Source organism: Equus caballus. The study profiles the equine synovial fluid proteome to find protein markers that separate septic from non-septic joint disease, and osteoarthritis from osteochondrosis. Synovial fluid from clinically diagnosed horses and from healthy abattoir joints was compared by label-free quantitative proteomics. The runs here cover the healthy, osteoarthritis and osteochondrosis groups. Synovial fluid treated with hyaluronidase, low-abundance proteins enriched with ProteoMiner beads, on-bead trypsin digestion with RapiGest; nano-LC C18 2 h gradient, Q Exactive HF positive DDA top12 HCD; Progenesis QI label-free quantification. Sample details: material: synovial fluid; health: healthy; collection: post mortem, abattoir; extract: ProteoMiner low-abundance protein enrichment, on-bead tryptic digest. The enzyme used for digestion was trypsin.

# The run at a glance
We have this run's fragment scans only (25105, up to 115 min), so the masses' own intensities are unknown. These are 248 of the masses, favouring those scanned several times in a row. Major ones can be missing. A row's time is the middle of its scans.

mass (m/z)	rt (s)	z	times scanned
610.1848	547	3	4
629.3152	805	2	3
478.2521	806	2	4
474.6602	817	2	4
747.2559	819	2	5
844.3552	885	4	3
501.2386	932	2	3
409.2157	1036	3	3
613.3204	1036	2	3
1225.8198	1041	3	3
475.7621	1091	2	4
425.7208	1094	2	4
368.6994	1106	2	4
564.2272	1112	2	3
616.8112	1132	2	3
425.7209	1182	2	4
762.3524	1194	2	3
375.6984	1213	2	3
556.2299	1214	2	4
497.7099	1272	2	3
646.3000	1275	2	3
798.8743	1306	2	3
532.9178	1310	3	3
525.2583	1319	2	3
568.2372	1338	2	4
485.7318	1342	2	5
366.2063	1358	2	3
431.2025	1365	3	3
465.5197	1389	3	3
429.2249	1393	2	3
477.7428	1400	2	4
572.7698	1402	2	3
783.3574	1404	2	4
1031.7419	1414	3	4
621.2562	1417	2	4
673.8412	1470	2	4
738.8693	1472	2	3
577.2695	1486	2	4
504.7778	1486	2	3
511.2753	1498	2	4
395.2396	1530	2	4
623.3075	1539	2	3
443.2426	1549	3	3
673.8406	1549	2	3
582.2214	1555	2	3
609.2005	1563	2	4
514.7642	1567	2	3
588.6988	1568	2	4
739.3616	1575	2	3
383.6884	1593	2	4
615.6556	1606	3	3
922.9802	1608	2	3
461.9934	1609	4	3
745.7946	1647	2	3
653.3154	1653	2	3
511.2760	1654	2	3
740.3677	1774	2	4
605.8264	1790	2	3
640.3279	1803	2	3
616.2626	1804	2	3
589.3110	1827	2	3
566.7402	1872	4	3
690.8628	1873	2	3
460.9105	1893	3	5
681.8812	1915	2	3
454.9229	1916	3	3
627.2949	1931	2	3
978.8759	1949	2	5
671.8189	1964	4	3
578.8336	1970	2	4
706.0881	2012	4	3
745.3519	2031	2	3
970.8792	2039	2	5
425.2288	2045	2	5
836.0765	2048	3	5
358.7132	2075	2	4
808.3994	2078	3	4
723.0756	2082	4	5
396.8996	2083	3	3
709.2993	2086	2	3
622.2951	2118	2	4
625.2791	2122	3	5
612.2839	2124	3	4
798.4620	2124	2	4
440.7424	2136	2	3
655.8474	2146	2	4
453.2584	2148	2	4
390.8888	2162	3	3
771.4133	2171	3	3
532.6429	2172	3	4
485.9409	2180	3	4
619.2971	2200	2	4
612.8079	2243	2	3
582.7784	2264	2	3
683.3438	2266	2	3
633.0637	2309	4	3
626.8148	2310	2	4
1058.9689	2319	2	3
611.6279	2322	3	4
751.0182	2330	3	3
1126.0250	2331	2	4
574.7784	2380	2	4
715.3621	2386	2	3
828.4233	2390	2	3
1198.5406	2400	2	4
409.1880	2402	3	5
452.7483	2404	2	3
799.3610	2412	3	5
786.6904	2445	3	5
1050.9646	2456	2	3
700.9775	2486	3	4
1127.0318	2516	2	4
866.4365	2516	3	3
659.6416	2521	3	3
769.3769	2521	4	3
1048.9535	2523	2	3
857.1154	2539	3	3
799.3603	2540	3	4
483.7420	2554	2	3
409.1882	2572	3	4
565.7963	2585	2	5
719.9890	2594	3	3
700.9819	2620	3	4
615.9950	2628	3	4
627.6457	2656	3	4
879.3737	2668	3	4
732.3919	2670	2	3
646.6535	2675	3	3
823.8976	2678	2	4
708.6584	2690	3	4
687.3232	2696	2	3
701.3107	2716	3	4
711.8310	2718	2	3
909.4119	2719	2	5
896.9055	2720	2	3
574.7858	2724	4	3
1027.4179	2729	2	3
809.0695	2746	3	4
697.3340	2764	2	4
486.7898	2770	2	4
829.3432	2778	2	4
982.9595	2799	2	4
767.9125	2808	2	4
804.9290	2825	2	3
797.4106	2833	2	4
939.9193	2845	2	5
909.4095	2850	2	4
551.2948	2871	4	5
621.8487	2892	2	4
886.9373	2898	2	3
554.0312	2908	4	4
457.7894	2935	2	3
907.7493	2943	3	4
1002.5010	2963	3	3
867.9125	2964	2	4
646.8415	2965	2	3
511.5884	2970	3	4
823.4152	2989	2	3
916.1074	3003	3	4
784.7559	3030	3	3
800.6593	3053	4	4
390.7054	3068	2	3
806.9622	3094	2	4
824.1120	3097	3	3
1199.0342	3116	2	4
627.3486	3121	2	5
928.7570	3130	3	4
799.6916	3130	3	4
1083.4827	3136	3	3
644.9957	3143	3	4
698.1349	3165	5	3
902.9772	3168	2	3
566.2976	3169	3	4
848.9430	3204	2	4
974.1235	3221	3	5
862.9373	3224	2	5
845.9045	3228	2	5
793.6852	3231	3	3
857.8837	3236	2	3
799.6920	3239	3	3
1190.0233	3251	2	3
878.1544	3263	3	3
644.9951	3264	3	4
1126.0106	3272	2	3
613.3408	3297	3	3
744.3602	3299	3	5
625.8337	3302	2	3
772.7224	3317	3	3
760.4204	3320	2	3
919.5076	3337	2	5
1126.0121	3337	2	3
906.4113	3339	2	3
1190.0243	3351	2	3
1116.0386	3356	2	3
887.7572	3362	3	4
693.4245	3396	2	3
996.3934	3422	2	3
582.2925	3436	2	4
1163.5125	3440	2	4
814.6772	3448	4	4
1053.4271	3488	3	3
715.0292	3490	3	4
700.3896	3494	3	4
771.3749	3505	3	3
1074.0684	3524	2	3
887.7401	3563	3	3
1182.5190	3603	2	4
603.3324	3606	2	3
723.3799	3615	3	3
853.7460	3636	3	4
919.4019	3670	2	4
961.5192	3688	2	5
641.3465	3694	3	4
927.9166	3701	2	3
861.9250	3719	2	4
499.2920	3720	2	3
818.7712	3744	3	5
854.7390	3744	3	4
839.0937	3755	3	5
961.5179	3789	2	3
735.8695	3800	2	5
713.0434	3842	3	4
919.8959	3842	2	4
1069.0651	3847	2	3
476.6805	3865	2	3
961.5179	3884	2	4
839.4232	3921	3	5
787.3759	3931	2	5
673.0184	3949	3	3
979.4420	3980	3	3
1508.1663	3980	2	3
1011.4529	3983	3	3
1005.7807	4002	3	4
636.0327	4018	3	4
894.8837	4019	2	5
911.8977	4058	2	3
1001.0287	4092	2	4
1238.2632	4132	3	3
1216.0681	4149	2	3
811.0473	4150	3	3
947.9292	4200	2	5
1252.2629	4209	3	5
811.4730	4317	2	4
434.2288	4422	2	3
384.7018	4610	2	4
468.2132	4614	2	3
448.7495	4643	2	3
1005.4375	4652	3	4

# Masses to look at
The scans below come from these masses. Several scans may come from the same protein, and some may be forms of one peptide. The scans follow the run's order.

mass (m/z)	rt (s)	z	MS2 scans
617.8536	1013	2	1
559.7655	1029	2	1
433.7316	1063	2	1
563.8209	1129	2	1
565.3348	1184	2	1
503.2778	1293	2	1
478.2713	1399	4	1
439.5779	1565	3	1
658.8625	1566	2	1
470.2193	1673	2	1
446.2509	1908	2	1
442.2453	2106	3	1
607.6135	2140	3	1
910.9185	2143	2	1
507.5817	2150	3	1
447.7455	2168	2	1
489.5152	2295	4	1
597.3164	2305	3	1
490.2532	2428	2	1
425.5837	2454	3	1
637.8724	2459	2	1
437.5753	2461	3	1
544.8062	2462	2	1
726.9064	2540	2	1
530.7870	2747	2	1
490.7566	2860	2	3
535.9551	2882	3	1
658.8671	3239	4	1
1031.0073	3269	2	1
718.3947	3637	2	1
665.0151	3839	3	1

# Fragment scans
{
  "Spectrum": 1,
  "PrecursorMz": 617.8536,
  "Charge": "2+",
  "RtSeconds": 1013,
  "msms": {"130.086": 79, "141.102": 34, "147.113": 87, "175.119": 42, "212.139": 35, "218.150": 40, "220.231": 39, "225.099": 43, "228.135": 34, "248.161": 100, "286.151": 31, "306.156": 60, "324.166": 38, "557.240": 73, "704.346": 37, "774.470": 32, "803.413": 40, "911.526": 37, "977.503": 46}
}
Peak annotations: 147.113: y1 +K, 248.161: y2 +T, 774.470: y8, 911.526: y9 +H, 324.166: b3 +VSH, 704.346: b7, 803.413: b8 +V, 130.086: y1-NH3, 306.156: b3-H2O, 225.099: internal-SH
Match: VSHHSGVVALTK
Confidence in the match: 0.90

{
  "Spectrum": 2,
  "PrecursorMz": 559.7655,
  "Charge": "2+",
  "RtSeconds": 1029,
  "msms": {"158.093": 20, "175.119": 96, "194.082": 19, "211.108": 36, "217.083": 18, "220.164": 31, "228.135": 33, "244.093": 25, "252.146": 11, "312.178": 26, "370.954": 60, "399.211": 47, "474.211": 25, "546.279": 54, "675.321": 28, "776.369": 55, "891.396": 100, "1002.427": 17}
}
Peak annotations: 175.119: y1 +R, 312.178: y2 +H, 399.211: y3 +S, 546.279: y4 +F, 675.321: y5 +E, 776.369: y6 +T, 891.396: y7 +D, 228.135: b2 +VQ, 158.093: y1-NH3, 1002.427: y8-NH3, 211.108: b2-NH3, 217.083: internal-DT, 244.093: internal-QD
Match: VQDTEFSHR
Confidence in the match: 0.99

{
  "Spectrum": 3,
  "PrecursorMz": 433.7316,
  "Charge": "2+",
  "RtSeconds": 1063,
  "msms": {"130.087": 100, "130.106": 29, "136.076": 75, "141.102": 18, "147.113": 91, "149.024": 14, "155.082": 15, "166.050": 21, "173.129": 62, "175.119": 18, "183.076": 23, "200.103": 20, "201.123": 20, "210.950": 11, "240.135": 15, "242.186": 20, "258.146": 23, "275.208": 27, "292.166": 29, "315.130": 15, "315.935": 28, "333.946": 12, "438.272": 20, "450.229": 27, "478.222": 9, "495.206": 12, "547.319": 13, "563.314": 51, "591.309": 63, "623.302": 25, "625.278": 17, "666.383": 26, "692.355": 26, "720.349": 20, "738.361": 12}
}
Peak annotations: 147.113: y1 +K, 625.278: y5, 242.186: b2 +LK, 478.222: b4 +PD[Cation:Al], 591.309: b5 +L, 720.349: b6 +E, 130.087: y1-NH3, 258.146: y2-H2O, 450.229: a4, 563.314: a5, 692.355: a6
Match: LKPDLEK plus an aluminium ion in place of three protons (+23.958 Da), site not determined
Confidence in the match: 0.90

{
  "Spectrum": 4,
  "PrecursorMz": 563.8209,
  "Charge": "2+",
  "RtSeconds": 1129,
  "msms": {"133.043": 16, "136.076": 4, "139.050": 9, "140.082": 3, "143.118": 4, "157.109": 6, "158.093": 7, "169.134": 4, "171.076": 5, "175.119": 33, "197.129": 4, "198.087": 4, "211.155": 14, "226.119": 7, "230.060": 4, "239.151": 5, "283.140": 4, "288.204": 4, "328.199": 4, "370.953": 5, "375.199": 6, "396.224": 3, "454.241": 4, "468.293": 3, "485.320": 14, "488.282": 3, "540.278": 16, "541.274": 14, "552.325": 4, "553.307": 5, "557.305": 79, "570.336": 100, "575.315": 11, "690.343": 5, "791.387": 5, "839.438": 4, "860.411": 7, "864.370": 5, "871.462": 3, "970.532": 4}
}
Peak annotations: 175.119: y1 +R, 288.204: y2 +I, 570.336: y5 +PQG, 871.462: y8 +VSD, 970.532: y9 +V, 557.305: b5, 839.438: b8 +PQG, 157.109: y1-H2O, 158.093: y1-NH3, 328.199: y3-NH3, 553.307: y5-NH3, 239.151: b2-NH3, 540.278: b5-NH3, 226.119: internal-PQ, 283.140: internal-PQG, 396.224: internal-PQGI
Match: RVVSDPQGIR
Confidence in the match: 0.99

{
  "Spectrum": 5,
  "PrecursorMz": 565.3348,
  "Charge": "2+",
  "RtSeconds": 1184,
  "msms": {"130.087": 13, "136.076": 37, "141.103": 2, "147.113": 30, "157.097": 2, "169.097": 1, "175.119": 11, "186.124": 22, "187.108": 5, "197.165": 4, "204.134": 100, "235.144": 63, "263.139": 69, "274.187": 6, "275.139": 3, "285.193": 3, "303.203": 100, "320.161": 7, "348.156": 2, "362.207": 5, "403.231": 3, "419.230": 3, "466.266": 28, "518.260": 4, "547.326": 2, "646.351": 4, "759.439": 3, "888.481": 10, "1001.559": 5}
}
Peak annotations: 175.119: y1 +R, 274.187: y2 +V, 403.231: y3 +E, 518.260: y4 +D, 646.351: y5 +K, 759.439: y6 +L, 888.481: y7 +E, 1001.559: y8 +I
Match: KIELKDEVR
Confidence in the match: 0.90

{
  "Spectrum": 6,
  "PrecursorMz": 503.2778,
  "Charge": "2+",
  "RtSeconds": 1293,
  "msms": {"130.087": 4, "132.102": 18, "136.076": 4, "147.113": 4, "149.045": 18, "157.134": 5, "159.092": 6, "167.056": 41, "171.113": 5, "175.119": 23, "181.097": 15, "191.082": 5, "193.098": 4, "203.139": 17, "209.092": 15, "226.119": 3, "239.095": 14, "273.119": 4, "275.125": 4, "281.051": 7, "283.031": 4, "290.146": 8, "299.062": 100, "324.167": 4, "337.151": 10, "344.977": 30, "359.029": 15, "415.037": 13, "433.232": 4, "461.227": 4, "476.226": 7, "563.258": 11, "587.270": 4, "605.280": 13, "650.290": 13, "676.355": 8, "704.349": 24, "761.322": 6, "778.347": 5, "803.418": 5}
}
Relative to scan 1, the neutral mass is about 229.15 Da lighter. The peaks in common include scan 1's b3, b7 and b8.
Peak annotations: 132.102: y1 +L, 203.139: y2 +A, 324.167: b3 +VSH, 461.227: b4 +H, 605.280: b6 +SG, 704.349: b7 +V, 803.418: b8 +V, 587.270: b6-H2O, 433.232: a4, 676.355: a7
Match: VSHHSGVVAL
Confidence in the match: 0.99

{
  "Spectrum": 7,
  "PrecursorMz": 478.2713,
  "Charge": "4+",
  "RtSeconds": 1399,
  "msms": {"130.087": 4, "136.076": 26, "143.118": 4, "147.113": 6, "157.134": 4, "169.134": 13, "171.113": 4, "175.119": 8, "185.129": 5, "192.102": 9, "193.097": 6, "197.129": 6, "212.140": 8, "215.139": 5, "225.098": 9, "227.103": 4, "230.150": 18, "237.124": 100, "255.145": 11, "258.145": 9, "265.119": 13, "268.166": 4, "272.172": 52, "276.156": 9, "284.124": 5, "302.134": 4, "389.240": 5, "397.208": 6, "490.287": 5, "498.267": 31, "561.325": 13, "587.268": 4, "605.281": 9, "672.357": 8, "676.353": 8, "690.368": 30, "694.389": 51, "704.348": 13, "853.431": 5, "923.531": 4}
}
Peak annotations: 175.119: y1 +R, 272.172: y2 +P, 498.267: y4 +PE, 694.389: y6 +PV, 923.531: y8 +TK, 605.281: b6, 704.348: b7 +V, 255.145: y2-NH3, 587.268: b6-H2O, 676.353: a7
Match: VSHHSGVVALTKPVPEPR
Confidence in the match: 0.90
Probably mixed in: TYEATLEK [z=2] - 147.113: y1, 265.119: b2, 276.156: y2, 389.240: y3, 490.287: y4, 561.325: y5, 690.368: y6, 853.431: y7

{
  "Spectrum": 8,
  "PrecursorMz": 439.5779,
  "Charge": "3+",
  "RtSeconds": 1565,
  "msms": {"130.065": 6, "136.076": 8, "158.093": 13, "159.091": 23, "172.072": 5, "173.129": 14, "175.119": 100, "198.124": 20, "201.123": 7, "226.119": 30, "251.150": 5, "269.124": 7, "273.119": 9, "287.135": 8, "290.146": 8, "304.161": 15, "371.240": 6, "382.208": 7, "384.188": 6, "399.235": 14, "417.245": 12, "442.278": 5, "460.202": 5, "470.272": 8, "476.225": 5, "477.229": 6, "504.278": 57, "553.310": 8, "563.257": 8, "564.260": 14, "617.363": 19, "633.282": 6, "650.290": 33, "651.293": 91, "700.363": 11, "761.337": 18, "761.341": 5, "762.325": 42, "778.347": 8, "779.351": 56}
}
Peak annotations: 175.119: y1 +R, 304.161: y2 +E, 417.245: y3 +I, 504.278: y4 +S, 617.363: y5 +I, 399.235: b4, 470.272: b5 +A, 700.363: b7 +TE, 158.093: y1-NH3, 287.135: y2-NH3, 382.208: b4-NH3, 553.310: b6-H2O, 371.240: a4, 442.278: a5
Match: KGNVATEISIER
Confidence in the match: 0.99

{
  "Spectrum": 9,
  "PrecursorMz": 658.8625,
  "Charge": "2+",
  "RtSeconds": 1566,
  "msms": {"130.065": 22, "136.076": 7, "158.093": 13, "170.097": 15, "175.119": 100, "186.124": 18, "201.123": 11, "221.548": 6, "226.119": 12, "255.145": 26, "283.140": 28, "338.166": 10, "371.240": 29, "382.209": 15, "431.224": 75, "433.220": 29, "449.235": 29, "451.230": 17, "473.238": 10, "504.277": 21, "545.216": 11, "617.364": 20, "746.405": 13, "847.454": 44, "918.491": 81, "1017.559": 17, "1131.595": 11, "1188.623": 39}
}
Same neutral mass as scan 8, in a different charge state and at about the same time. The peaks in common include scan 8's y1, y4 and y5.
Peak annotations: 175.119: y1 +R, 504.277: y4 +SIE, 617.364: y5 +I, 746.405: y6 +E, 847.454: y7 +T, 918.491: y8 +A, 1017.559: y9 +V, 1131.595: y10 +N, 1188.623: y11 +G, 186.124: b2 +KG, 158.093: y1-NH3, 283.140: b3-NH3, 382.209: b4-NH3, 201.123: internal-IS
Match: KGNVATEISIER
Confidence in the match: 0.99

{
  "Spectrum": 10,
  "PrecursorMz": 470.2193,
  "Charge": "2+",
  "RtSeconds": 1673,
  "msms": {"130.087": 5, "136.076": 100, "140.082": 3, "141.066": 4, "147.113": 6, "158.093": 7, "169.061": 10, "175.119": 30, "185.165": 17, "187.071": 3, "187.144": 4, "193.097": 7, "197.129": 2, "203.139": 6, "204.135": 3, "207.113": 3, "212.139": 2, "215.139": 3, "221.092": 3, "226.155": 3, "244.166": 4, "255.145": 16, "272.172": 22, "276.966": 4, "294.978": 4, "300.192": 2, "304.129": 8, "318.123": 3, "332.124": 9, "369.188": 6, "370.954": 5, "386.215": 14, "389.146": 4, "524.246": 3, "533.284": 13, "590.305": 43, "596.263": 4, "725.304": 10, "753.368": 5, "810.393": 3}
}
Peak annotations: 175.119: y1 +R, 272.172: y2 +P, 386.215: y3 +N, 533.284: y4 +F, 590.305: y5 +G, 753.368: y6 +Y, 810.393: y7 +G, 187.071: b2 +EG, 158.093: y1-NH3, 255.145: y2-NH3, 369.188: y3-NH3, 169.061: b2-H2O, 332.124: b3-H2O, 389.146: b4-H2O, 193.097: internal-GY-CO, 221.092: internal-GY, 136.076: immonium Y
Match: EGYGFNPR
Confidence in the match: 0.99

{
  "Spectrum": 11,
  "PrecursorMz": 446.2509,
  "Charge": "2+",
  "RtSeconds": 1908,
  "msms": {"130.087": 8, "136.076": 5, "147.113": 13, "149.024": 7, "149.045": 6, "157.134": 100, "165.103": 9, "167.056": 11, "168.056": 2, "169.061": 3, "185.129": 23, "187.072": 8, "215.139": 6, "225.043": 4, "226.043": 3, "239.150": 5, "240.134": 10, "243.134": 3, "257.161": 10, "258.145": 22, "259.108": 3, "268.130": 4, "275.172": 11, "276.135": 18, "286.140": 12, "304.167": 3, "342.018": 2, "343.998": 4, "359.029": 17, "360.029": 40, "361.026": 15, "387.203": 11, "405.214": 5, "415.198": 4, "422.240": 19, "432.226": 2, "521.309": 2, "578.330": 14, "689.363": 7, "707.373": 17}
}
Peak annotations: 147.113: y1 +K, 275.172: y2 +Q, 422.240: y3 +F, 521.309: y4 +V, 578.330: y5 +G, 707.373: y6 +E, 185.129: b2 +AL, 130.087: y1-NH3, 257.161: y2-H2O, 258.145: y2-NH3, 405.214: y3-NH3, 689.363: y6-H2O, 157.134: a2, 169.061: internal-EG-H2O, 187.072: internal-EG, 215.139: internal-LE-CO, 243.134: internal-LE, 268.130: internal-EGV-H2O, 276.135: internal-FQ, 286.140: internal-EGV, 304.167: internal-GVF, 432.226: internal-GVFQ
Match: ALEGVFQK
Confidence in the match: 0.99

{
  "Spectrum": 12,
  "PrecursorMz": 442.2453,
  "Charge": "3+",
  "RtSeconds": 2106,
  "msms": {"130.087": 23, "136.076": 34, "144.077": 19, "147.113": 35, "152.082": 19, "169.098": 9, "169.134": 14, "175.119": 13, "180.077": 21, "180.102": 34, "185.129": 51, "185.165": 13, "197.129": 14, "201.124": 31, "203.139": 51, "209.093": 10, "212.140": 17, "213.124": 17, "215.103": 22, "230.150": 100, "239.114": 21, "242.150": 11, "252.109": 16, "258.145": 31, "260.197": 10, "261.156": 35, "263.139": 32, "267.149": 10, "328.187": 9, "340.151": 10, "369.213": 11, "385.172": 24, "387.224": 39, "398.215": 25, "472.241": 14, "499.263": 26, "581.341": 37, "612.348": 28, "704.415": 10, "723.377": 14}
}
Peak annotations: 147.113: y1 +K, 261.156: y2 +N, 398.215: y3 +H, 499.263: y4 +T, 612.348: y5 +L, 258.145: b2 +[Carbamidomethyl]-SL, 472.241: b4 +VD, 130.087: y1-NH3, 723.377: y6-NH3, 230.150: a2, 328.187: internal-LVD
Match: [Carbamidomethyl]-SLVDLQLTHNK
Confidence in the match: 0.70

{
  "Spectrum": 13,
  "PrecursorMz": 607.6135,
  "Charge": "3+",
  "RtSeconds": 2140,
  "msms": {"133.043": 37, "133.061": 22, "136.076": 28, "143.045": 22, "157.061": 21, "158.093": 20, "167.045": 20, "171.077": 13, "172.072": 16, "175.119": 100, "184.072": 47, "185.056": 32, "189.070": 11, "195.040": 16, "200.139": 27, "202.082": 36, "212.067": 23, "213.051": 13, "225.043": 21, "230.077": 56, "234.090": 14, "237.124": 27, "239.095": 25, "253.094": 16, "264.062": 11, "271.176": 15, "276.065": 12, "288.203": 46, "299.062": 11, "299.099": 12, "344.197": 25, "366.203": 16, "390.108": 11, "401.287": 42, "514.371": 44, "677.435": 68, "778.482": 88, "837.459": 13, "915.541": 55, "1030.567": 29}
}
Peak annotations: 175.119: y1 +R, 288.203: y2 +L, 401.287: y3 +I, 514.371: y4 +L, 677.435: y5 +Y, 778.482: y6 +T, 915.541: y7 +H, 1030.567: y8 +D, 230.077: b2 +ND, 390.108: b3 +C[Carbamidomethyl], 158.093: y1-NH3, 271.176: y2-NH3, 212.067: b2-H2O, 213.051: b2-NH3, 202.082: a2, 172.072: internal-GN, 253.094: internal-DH, 276.065: internal-DC[Carbamidomethyl], 133.043: immonium C(cam), 136.076: immonium Y
Match: NDC[Carbamidomethyl]TGNEDHTYLILR
Confidence in the match: 0.99

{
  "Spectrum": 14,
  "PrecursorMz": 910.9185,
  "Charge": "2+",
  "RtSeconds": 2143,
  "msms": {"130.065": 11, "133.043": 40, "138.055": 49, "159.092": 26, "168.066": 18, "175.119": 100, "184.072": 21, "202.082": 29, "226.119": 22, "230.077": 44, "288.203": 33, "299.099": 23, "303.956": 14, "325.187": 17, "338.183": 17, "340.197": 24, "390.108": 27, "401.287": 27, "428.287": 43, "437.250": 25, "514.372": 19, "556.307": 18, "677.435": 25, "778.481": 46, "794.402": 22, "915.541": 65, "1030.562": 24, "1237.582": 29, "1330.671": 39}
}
Same neutral mass as scan 13, at another charge and at about the same time. Shared peaks include that scan's y1, y2, y3, y4, y5, y6, y7 and y8.
Peak annotations: 175.119: y1 +R, 288.203: y2 +L, 401.287: y3 +I, 514.372: y4 +L, 677.435: y5 +Y, 778.481: y6 +T, 915.541: y7 +H, 1030.562: y8 +D, 1330.671: y11 +GNE, 230.077: b2 +ND, 390.108: b3 +C[Carbamidomethyl], 202.082: a2, 133.043: immonium C(cam)
Match: NDC[Carbamidomethyl]TGNEDHTYLILR
Confidence in the match: 0.99

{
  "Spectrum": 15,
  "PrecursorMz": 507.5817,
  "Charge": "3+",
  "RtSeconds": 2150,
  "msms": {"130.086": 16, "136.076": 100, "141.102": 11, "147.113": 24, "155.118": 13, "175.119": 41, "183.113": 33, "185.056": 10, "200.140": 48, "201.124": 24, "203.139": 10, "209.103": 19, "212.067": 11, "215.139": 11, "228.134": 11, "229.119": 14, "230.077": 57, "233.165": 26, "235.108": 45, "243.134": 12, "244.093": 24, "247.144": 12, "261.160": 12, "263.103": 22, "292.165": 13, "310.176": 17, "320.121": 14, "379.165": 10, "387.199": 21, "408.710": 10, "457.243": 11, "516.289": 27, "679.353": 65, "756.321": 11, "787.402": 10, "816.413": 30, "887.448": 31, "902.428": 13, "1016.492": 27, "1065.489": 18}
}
Peak annotations: 147.113: y1 +K, 310.176: y2 +Y, 457.243: y3 +F, 787.402: y6 +SDK, 902.428: y7 +D, 1065.489: y8 +Y, 229.119: b2 +LD, 130.086: y1-NH3, 292.165: y2-H2O, 201.124: a2, 136.076: immonium Y
Match: LDNIYDSDKFYK
Confidence in the match: 0.99
Probably mixed in: AGDFLEAHYNNLR [z=3] - 175.119: y1, 244.093: b3, 516.289: y4, 679.353: y5, 816.413: y6, 887.448: y7, 1016.492: y8

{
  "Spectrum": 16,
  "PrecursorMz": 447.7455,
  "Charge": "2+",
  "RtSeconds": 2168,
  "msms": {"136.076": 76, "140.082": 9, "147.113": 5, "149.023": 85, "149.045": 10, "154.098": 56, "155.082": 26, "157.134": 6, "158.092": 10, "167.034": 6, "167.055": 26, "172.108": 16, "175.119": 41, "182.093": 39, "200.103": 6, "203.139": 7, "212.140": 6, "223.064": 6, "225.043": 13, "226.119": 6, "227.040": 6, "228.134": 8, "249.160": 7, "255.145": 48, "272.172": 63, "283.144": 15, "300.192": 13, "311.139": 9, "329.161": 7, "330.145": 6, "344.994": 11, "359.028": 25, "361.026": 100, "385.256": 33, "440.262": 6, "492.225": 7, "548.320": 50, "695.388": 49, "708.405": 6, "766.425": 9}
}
Peak annotations: 175.119: y1 +R, 272.172: y2 +P, 385.256: y3 +I, 548.320: y4 +Y, 695.388: y5 +F, 766.425: y6 +A, 200.103: b2 +QA, 158.092: y1-NH3, 255.145: y2-NH3, 182.093: b2-H2O, 329.161: b3-H2O, 330.145: b3-NH3, 492.225: b4-H2O, 172.108: a2, 283.144: internal-FY-CO, 311.139: internal-FY, 136.076: immonium Y
Match: QAFYIPR
Confidence in the match: 0.99

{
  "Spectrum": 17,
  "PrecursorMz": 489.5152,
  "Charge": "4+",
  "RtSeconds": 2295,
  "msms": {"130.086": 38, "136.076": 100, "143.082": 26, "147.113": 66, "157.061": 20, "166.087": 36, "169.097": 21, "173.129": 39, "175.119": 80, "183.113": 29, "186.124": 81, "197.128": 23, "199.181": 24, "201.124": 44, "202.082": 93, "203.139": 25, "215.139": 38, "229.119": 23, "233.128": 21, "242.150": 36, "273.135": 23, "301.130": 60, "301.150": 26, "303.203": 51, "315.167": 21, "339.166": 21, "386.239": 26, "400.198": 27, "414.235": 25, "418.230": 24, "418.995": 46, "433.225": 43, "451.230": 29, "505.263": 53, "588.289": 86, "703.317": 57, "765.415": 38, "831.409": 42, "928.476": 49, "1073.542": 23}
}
Peak annotations: 175.119: y1 +R, 451.230: y3 +FE, 588.289: y4 +H, 703.317: y5 +D, 831.409: y6 +K, 1073.542: y8 +EI, 201.124: b2 +LS, 315.167: b3 +N, 414.235: b4 +V, 183.113: b2-H2O, 173.129: a2, 386.239: a4, 301.150: internal-SNV
Match: LSNVLQQVEIKDHFER
Confidence in the match: 0.99

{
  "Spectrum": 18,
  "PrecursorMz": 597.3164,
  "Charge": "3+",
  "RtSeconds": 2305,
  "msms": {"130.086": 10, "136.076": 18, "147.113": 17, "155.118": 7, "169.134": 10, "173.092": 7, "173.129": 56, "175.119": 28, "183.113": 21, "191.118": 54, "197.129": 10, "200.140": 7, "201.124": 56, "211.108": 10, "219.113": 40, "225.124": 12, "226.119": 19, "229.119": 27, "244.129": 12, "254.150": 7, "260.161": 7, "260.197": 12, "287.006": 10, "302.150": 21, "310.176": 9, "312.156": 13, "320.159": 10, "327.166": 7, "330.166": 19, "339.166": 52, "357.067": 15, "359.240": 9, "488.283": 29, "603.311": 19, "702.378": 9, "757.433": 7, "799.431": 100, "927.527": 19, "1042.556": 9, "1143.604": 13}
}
Peak annotations: 175.119: y1 +R, 359.240: y3 +AL, 488.283: y4 +E, 603.311: y5 +D, 702.378: y6 +V, 799.431: y7 +P, 927.527: y8 +K, 1042.556: y9 +D, 1143.604: y10 +T, 219.113: b2 +FA, 320.159: b3 +T, 302.150: b3-H2O, 191.118: a2, 169.134: internal-PV-CO, 173.092: internal-AT, 173.129: internal-TV-CO, 183.113: internal-TV-H2O, 197.129: internal-PV, 201.124: internal-TV, 211.108: internal-VE-H2O, 229.119: internal-VE, 244.129: internal-DK, 312.156: internal-PVD, 330.166: internal-TVE
Match: FATVEVTDKPVDEALR
Confidence in the match: 0.99

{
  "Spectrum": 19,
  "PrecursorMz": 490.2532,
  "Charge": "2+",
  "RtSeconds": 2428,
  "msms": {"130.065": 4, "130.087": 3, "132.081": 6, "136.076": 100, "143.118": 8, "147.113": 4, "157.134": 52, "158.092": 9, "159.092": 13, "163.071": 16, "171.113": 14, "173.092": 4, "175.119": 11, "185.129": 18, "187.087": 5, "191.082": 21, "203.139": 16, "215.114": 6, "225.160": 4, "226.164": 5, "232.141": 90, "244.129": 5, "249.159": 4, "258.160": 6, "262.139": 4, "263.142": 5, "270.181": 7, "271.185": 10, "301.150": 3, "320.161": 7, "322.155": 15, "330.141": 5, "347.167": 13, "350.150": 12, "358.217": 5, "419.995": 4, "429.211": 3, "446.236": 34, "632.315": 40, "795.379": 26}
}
Peak annotations: 175.119: y1 +R, 232.141: y2 +G, 347.167: y3 +D, 446.236: y4 +V, 632.315: y5 +W, 795.379: y6 +Y, 185.129: b2 +AL, 158.092: y1-NH3, 215.114: y2-NH3, 330.141: y3-NH3, 429.211: y4-NH3, 157.134: a2, 322.155: internal-YW-CO, 350.150: internal-YW, 136.076: immonium Y, 159.092: immonium W
Match: ALYWVDGR
Confidence in the match: 0.99

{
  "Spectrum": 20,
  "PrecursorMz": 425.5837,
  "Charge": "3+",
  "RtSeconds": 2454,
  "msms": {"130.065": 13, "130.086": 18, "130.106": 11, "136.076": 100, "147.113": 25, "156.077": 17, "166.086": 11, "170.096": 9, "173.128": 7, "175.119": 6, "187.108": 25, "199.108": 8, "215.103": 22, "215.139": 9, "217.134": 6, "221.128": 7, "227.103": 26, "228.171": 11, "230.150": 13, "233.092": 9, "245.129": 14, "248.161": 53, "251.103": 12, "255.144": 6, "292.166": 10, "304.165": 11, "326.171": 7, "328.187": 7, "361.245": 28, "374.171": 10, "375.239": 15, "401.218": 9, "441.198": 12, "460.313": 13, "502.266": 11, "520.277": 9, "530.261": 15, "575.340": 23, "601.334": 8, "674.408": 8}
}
Peak annotations: 147.113: y1 +K, 248.161: y2 +T, 361.245: y3 +L, 460.313: y4 +V, 575.340: y5 +D, 674.408: y6 +V, 228.171: b2 +VK, 375.239: b3 +F, 601.334: b5 +PE, 130.086: y1-NH3, 230.150: y2-H2O, 292.166: b5-H2O²⁺, 326.171: internal-PEV, 328.187: internal-DVL, 374.171: internal-FPE, 441.198: internal-PEVD, 502.266: internal-KFPE
Match: VKFPEVDVLTK
Confidence in the match: 0.99

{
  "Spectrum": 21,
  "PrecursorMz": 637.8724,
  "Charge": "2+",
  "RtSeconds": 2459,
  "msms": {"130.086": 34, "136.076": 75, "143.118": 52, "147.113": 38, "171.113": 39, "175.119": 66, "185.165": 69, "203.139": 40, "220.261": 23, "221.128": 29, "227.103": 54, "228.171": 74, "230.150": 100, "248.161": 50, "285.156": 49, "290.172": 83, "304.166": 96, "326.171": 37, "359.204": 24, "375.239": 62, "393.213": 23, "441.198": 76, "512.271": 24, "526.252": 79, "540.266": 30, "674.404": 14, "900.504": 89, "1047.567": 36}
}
Same neutral mass as scan 20, in a different charge state and at about the same time. Recurring here: scan 20's b2, b3, y1, y2 and y6.
Peak annotations: 147.113: y1 +K, 248.161: y2 +T, 674.404: y6, 900.504: y8 +PE, 1047.567: y9 +F, 228.171: b2 +VK, 375.239: b3 +F, 130.086: y1-NH3, 230.150: y2-H2O, 326.171: internal-PEV, 441.198: internal-PEVD, 540.266: internal-PEVDV
Match: VKFPEVDVLTK
Confidence in the match: 0.99

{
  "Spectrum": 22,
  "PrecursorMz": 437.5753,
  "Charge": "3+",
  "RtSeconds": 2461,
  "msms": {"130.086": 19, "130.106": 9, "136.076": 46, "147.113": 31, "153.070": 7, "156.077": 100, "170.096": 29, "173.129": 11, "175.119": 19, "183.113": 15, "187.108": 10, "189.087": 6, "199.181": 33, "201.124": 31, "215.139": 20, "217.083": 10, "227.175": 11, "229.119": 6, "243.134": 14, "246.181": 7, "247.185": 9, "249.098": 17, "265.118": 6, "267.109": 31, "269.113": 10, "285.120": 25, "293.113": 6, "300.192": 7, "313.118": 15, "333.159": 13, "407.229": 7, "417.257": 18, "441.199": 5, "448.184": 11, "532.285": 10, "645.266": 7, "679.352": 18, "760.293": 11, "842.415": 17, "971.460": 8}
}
Peak annotations: 175.119: y1 +R, 417.257: y3 +KN, 532.285: y4 +D, 679.352: y5 +F, 842.415: y6 +Y, 971.460: y7 +E, 227.175: b2 +IL, 199.181: a2, 136.076: immonium Y
Match: ILLEYFDKNR
Confidence in the match: 0.99

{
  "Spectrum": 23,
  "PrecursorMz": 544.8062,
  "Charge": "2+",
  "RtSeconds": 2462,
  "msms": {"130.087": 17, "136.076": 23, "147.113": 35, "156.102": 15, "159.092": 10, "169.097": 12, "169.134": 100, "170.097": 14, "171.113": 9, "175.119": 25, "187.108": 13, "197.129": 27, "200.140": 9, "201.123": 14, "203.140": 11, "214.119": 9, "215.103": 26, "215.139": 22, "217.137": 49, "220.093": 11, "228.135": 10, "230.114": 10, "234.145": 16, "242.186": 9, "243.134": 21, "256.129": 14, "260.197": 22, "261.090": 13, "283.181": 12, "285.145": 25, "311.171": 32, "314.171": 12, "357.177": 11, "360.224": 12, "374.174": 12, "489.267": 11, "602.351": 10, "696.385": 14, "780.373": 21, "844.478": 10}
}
Peak annotations: 147.113: y1 +K, 360.224: y3 +NV, 489.267: y4 +E, 602.351: y5 +I, 844.478: y7 +EI, 374.174: b3 +IME, 130.087: y1-NH3, 217.137: a2, 357.177: internal-IEN
Match: IMEIIENVK
Confidence in the match: 0.99

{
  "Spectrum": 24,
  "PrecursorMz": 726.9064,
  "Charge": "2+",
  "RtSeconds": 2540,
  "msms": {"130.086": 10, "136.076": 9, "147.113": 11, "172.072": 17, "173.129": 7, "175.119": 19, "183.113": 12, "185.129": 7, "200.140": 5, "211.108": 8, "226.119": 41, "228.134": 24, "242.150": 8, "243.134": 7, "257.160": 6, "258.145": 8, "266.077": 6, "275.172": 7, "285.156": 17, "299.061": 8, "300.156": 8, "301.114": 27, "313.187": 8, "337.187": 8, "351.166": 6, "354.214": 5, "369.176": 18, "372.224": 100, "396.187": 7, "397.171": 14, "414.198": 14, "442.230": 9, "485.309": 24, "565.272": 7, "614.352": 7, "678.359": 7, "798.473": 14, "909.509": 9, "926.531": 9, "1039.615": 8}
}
Peak annotations: 147.113: y1 +K, 275.172: y2 +Q, 372.224: y3 +P, 485.309: y4 +L, 614.352: y5 +E, 798.473: y7 +AL, 926.531: y8 +Q, 1039.615: y9 +I, 228.134: b2 +IN, 285.156: b3 +G, 414.198: b4 +E, 130.086: y1-NH3, 258.145: y2-NH3, 354.214: y3-H2O, 909.509: y8-NH3, 211.108: b2-NH3, 396.187: b4-H2O, 397.171: b4-NH3, 200.140: a2, 257.160: a3, 172.072: internal-NG, 185.129: internal-AL, 226.119: internal-PQ, 242.150: internal-IQ, 243.134: internal-EI, 300.156: internal-GEI, 301.114: internal-NGE, 313.187: internal-IQA, 442.230: internal-EIQA
Match: INGEIQALELPQK
Confidence in the match: 0.99

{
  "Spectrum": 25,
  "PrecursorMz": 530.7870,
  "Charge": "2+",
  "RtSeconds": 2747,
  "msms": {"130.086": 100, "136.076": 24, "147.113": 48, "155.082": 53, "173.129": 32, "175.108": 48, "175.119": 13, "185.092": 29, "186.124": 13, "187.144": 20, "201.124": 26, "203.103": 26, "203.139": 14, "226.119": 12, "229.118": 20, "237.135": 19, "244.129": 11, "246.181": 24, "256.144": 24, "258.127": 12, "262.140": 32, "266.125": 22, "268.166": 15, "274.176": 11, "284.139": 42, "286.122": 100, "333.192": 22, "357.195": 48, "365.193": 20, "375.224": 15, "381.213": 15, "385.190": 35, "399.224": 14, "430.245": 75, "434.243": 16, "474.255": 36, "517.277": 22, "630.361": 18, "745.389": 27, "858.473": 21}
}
Peak annotations: 147.113: y1 +K, 333.192: y2 +W, 430.245: y3 +P, 517.277: y4 +S, 630.361: y5 +L, 745.389: y6 +D, 858.473: y7 +L, 203.103: b2 +TT, 130.086: y1-NH3, 185.092: b2-H2O, 175.108: a2
Match: TTLDLSPWK
Confidence in the match: 0.99

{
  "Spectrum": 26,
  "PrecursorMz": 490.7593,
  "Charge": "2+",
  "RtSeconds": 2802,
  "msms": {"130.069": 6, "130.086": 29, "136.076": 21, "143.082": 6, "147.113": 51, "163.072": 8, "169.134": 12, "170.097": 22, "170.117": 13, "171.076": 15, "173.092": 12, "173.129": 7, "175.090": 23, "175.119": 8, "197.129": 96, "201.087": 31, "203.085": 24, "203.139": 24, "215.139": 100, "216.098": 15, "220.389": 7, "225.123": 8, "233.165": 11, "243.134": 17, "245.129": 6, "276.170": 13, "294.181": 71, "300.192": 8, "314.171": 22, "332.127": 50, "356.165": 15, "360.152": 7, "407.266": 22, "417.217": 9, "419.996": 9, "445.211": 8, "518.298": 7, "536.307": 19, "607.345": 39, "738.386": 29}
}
Peak annotations: 147.113: y1 +K, 294.181: y2 +F, 407.266: y3 +I, 536.307: y4 +E, 607.345: y5 +A, 738.386: y6 +M, 243.134: b2 +EI, 445.211: b4 +MA, 130.086: y1-NH3, 276.170: y2-H2O, 518.298: y4-H2O, 225.123: b2-H2O, 356.165: b3-H2O, 215.139: a2, 417.217: a4, 173.092: internal-AE-CO, 175.090: internal-MA-CO, 201.087: internal-AE, 203.085: internal-MA, 314.171: internal-AEI, 332.127: internal-MAE
Match: EIMAEIFK
Confidence in the match: 0.99

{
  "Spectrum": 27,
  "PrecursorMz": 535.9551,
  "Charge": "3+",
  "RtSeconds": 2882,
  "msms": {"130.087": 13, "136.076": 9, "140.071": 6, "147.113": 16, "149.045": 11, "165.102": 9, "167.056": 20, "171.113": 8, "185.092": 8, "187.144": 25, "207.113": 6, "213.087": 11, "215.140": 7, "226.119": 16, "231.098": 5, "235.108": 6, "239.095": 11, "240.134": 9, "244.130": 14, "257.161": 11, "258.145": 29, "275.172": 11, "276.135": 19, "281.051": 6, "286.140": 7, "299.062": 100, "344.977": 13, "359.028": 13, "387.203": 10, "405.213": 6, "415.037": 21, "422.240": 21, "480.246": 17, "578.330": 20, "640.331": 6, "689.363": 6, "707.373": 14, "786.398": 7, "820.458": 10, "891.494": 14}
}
Relative to scan 11, this peptide measures about 714.36 Da heavier. Shared peaks include that scan's y1, y2, y3, y5 and y6.
Peak annotations: 147.113: y1 +K, 275.172: y2 +Q, 422.240: y3 +F, 578.330: y5 +GV, 707.373: y6 +E, 820.458: y7 +L, 891.494: y8 +A, 786.398: b8, 130.087: y1-NH3, 257.161: y2-H2O, 258.145: y2-NH3, 405.213: y3-NH3, 689.363: y6-H2O, 286.140: internal-EGV
Match: GAETIDKALEGVFQK
Confidence in the match: 0.99

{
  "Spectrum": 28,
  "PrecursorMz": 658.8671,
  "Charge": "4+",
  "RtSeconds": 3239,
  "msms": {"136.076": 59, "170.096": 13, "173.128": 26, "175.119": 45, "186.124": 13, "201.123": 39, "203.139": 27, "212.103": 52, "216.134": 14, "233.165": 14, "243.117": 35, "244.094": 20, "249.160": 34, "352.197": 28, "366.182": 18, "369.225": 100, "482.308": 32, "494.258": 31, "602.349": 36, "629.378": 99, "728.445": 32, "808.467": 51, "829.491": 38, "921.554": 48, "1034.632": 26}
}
Peak annotations: 175.119: y1 +R, 369.225: y3 +PP, 482.308: y4 +I, 629.378: y5 +F, 728.445: y6 +V, 829.491: y7 +T, 808.467: b7, 921.554: b8 +L, 1034.632: b9 +I, 352.197: y3-NH3, 201.123: a2, 212.103: internal-PN, 244.094: internal-QD
Match: VEVRPQVLIQDESPNVTVFIPPR
Confidence in the match: 0.90

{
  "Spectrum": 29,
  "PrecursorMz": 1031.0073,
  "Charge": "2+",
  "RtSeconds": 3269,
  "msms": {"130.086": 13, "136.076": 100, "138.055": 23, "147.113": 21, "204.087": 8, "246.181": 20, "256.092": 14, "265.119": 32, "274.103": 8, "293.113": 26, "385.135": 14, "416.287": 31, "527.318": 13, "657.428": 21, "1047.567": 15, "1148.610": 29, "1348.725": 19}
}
Peak annotations: 147.113: y1 +K, 246.181: y2 +V, 416.287: y4 +GI, 657.428: y6 +LQ, 1047.567: y10, 1148.610: y11 +T, 1348.725: y13 +SL, 293.113: b2 +YE, 130.086: y1-NH3, 527.318: y5-NH3, 265.119: a2, 256.092: internal-DGT-H2O, 274.103: internal-DGT, 136.076: immonium Y
Match: YEDGTFSLTSTSDLQGIVK
Confidence in the match: 0.90

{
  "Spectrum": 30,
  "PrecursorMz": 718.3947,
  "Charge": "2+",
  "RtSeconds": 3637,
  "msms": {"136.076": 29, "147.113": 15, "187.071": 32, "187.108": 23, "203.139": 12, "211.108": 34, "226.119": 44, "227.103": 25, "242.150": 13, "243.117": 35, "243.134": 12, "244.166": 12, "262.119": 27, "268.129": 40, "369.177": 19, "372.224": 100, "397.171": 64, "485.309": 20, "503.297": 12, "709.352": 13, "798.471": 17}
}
Compared with scan 24, the neutral mass is about 17.02 Da lighter. The peaks in common include that scan's y1, y3, y4 and y7. Shifted by that mass: that scan's b2 to 211.108, b3 to 268.129, b4 to 397.171.
Peak annotations: 147.113: y1 +K, 372.224: y3 +PQ, 485.309: y4 +L, 798.471: y7 +ALE, 211.108: b2 +IN[Ammonia-loss], 268.129: b3 +G, 397.171: b4 +E, 709.352: b7 +IQA, 369.177: a4, 187.071: internal-GE, 226.119: internal-PQ, 242.150: internal-IQ, 243.134: internal-EI
Match: IN[Ammonia-loss]GEIQALELPQK
Confidence in the match: 0.75

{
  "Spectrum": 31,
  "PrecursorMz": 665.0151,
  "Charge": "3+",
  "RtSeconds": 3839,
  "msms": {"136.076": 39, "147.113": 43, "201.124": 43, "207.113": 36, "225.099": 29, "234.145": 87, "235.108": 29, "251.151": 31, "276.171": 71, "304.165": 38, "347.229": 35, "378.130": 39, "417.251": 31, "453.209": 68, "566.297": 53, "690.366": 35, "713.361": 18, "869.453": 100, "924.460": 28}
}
Peak annotations: 147.113: y1 +K, 234.145: y2 +S, 347.229: y3 +I, 690.366: y6 +DDL, 924.460: y8 +SF, 304.165: b2 +[Carbamidomethyl]-VF, 417.251: b3 +L, 869.453: b7, 276.171: a2, 201.124: internal-SL, 207.113: internal-SF-CO, 225.099: internal-HS, 235.108: internal-SF, 251.151: internal-LH, 378.130: internal-FDD, 453.209: internal-HSLD
Match: [Carbamidomethyl]-VFLHSLDISSFDDLISK
Confidence in the match: 0.75

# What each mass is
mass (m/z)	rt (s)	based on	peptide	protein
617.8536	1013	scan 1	VSHHSGVVALTK	FBLN1
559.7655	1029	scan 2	VQDTEFSHR	APOB
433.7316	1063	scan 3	LKPDLEK plus an aluminium ion in place of three protons (+23.958 Da), site not determined	BPIFA2
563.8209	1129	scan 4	RVVSDPQGIR	LYZ
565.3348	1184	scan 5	KIELKDEVR	APOB
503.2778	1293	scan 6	VSHHSGVVAL	FBLN1
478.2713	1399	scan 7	VSHHSGVVALTKPVPEPR	FBLN1
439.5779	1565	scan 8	KGNVATEISIER	APOB
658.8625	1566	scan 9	KGNVATEISIER	APOB
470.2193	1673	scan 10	EGYGFNPR	APOB
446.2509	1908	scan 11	ALEGVFQK	BPIFA2
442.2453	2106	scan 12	[Carbamidomethyl]-SLVDLQLTHNK (uncertain)	LUM, if the peptide is right
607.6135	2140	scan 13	NDC[Carbamidomethyl]TGNEDHTYLILR	APOB
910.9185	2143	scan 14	NDC[Carbamidomethyl]TGNEDHTYLILR	APOB
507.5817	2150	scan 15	LDNIYDSDKFYK	APOB
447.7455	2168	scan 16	QAFYIPR	OMD
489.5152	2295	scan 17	LSNVLQQVEIKDHFER	APOB
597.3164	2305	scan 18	FATVEVTDKPVDEALR	HEBP1
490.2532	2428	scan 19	ALYWVDGR	APOB
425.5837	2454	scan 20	VKFPEVDVLTK	APOB
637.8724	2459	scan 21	VKFPEVDVLTK	APOB
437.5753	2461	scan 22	ILLEYFDKNR	APOB
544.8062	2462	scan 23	IMEIIENVK	APOB
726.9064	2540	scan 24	INGEIQALELPQK	APOB
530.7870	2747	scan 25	TTLDLSPWK	APOB
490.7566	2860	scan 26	EIMAEIFK	CTSB
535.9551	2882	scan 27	GAETIDKALEGVFQK	BPIFA2
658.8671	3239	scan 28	VEVRPQVLIQDESPNVTVFIPPR	IGHM
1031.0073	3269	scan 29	YEDGTFSLTSTSDLQGIVK	APOB
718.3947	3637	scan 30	IN[Ammonia-loss]GEIQALELPQK (uncertain)	APOB, if the peptide is right
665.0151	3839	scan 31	[Carbamidomethyl]-VFLHSLDISSFDDLISK (uncertain)	BPIFA2, if the peptide is right

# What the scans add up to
- Scans 1, 6 and 7: 3 peptides of Fibulin-1 (FBLN1, A0A5F5PHD4). These scans cover residues 638-655 of its 686 residues.
- Scans 2, 5, 8, 9, 10, 13, 14, 15, 17, 19, 20, 21, 22, 23, 24, 25 and 29: 14 peptides of Apolipoprotein B (APOB, A0A3Q2HRX3). These scans cover residues 96-103, 191-202, 471-485, 528-536, 713-720, 1532-1550, 1764-1775, 1853-1861, 2070-2079, 2304-2312, 2371-2386, 2444-2456, 3579-3587 and 3781-3791 of its 4562 residues. Scan 30 may belong here too.
- Scans 3, 11 and 27: 3 peptides of BPI fold containing family A member 2 (BPIFA2, F7DU87). These scans cover residues 36-57 of its 249 residues. Scan 31 may belong here too.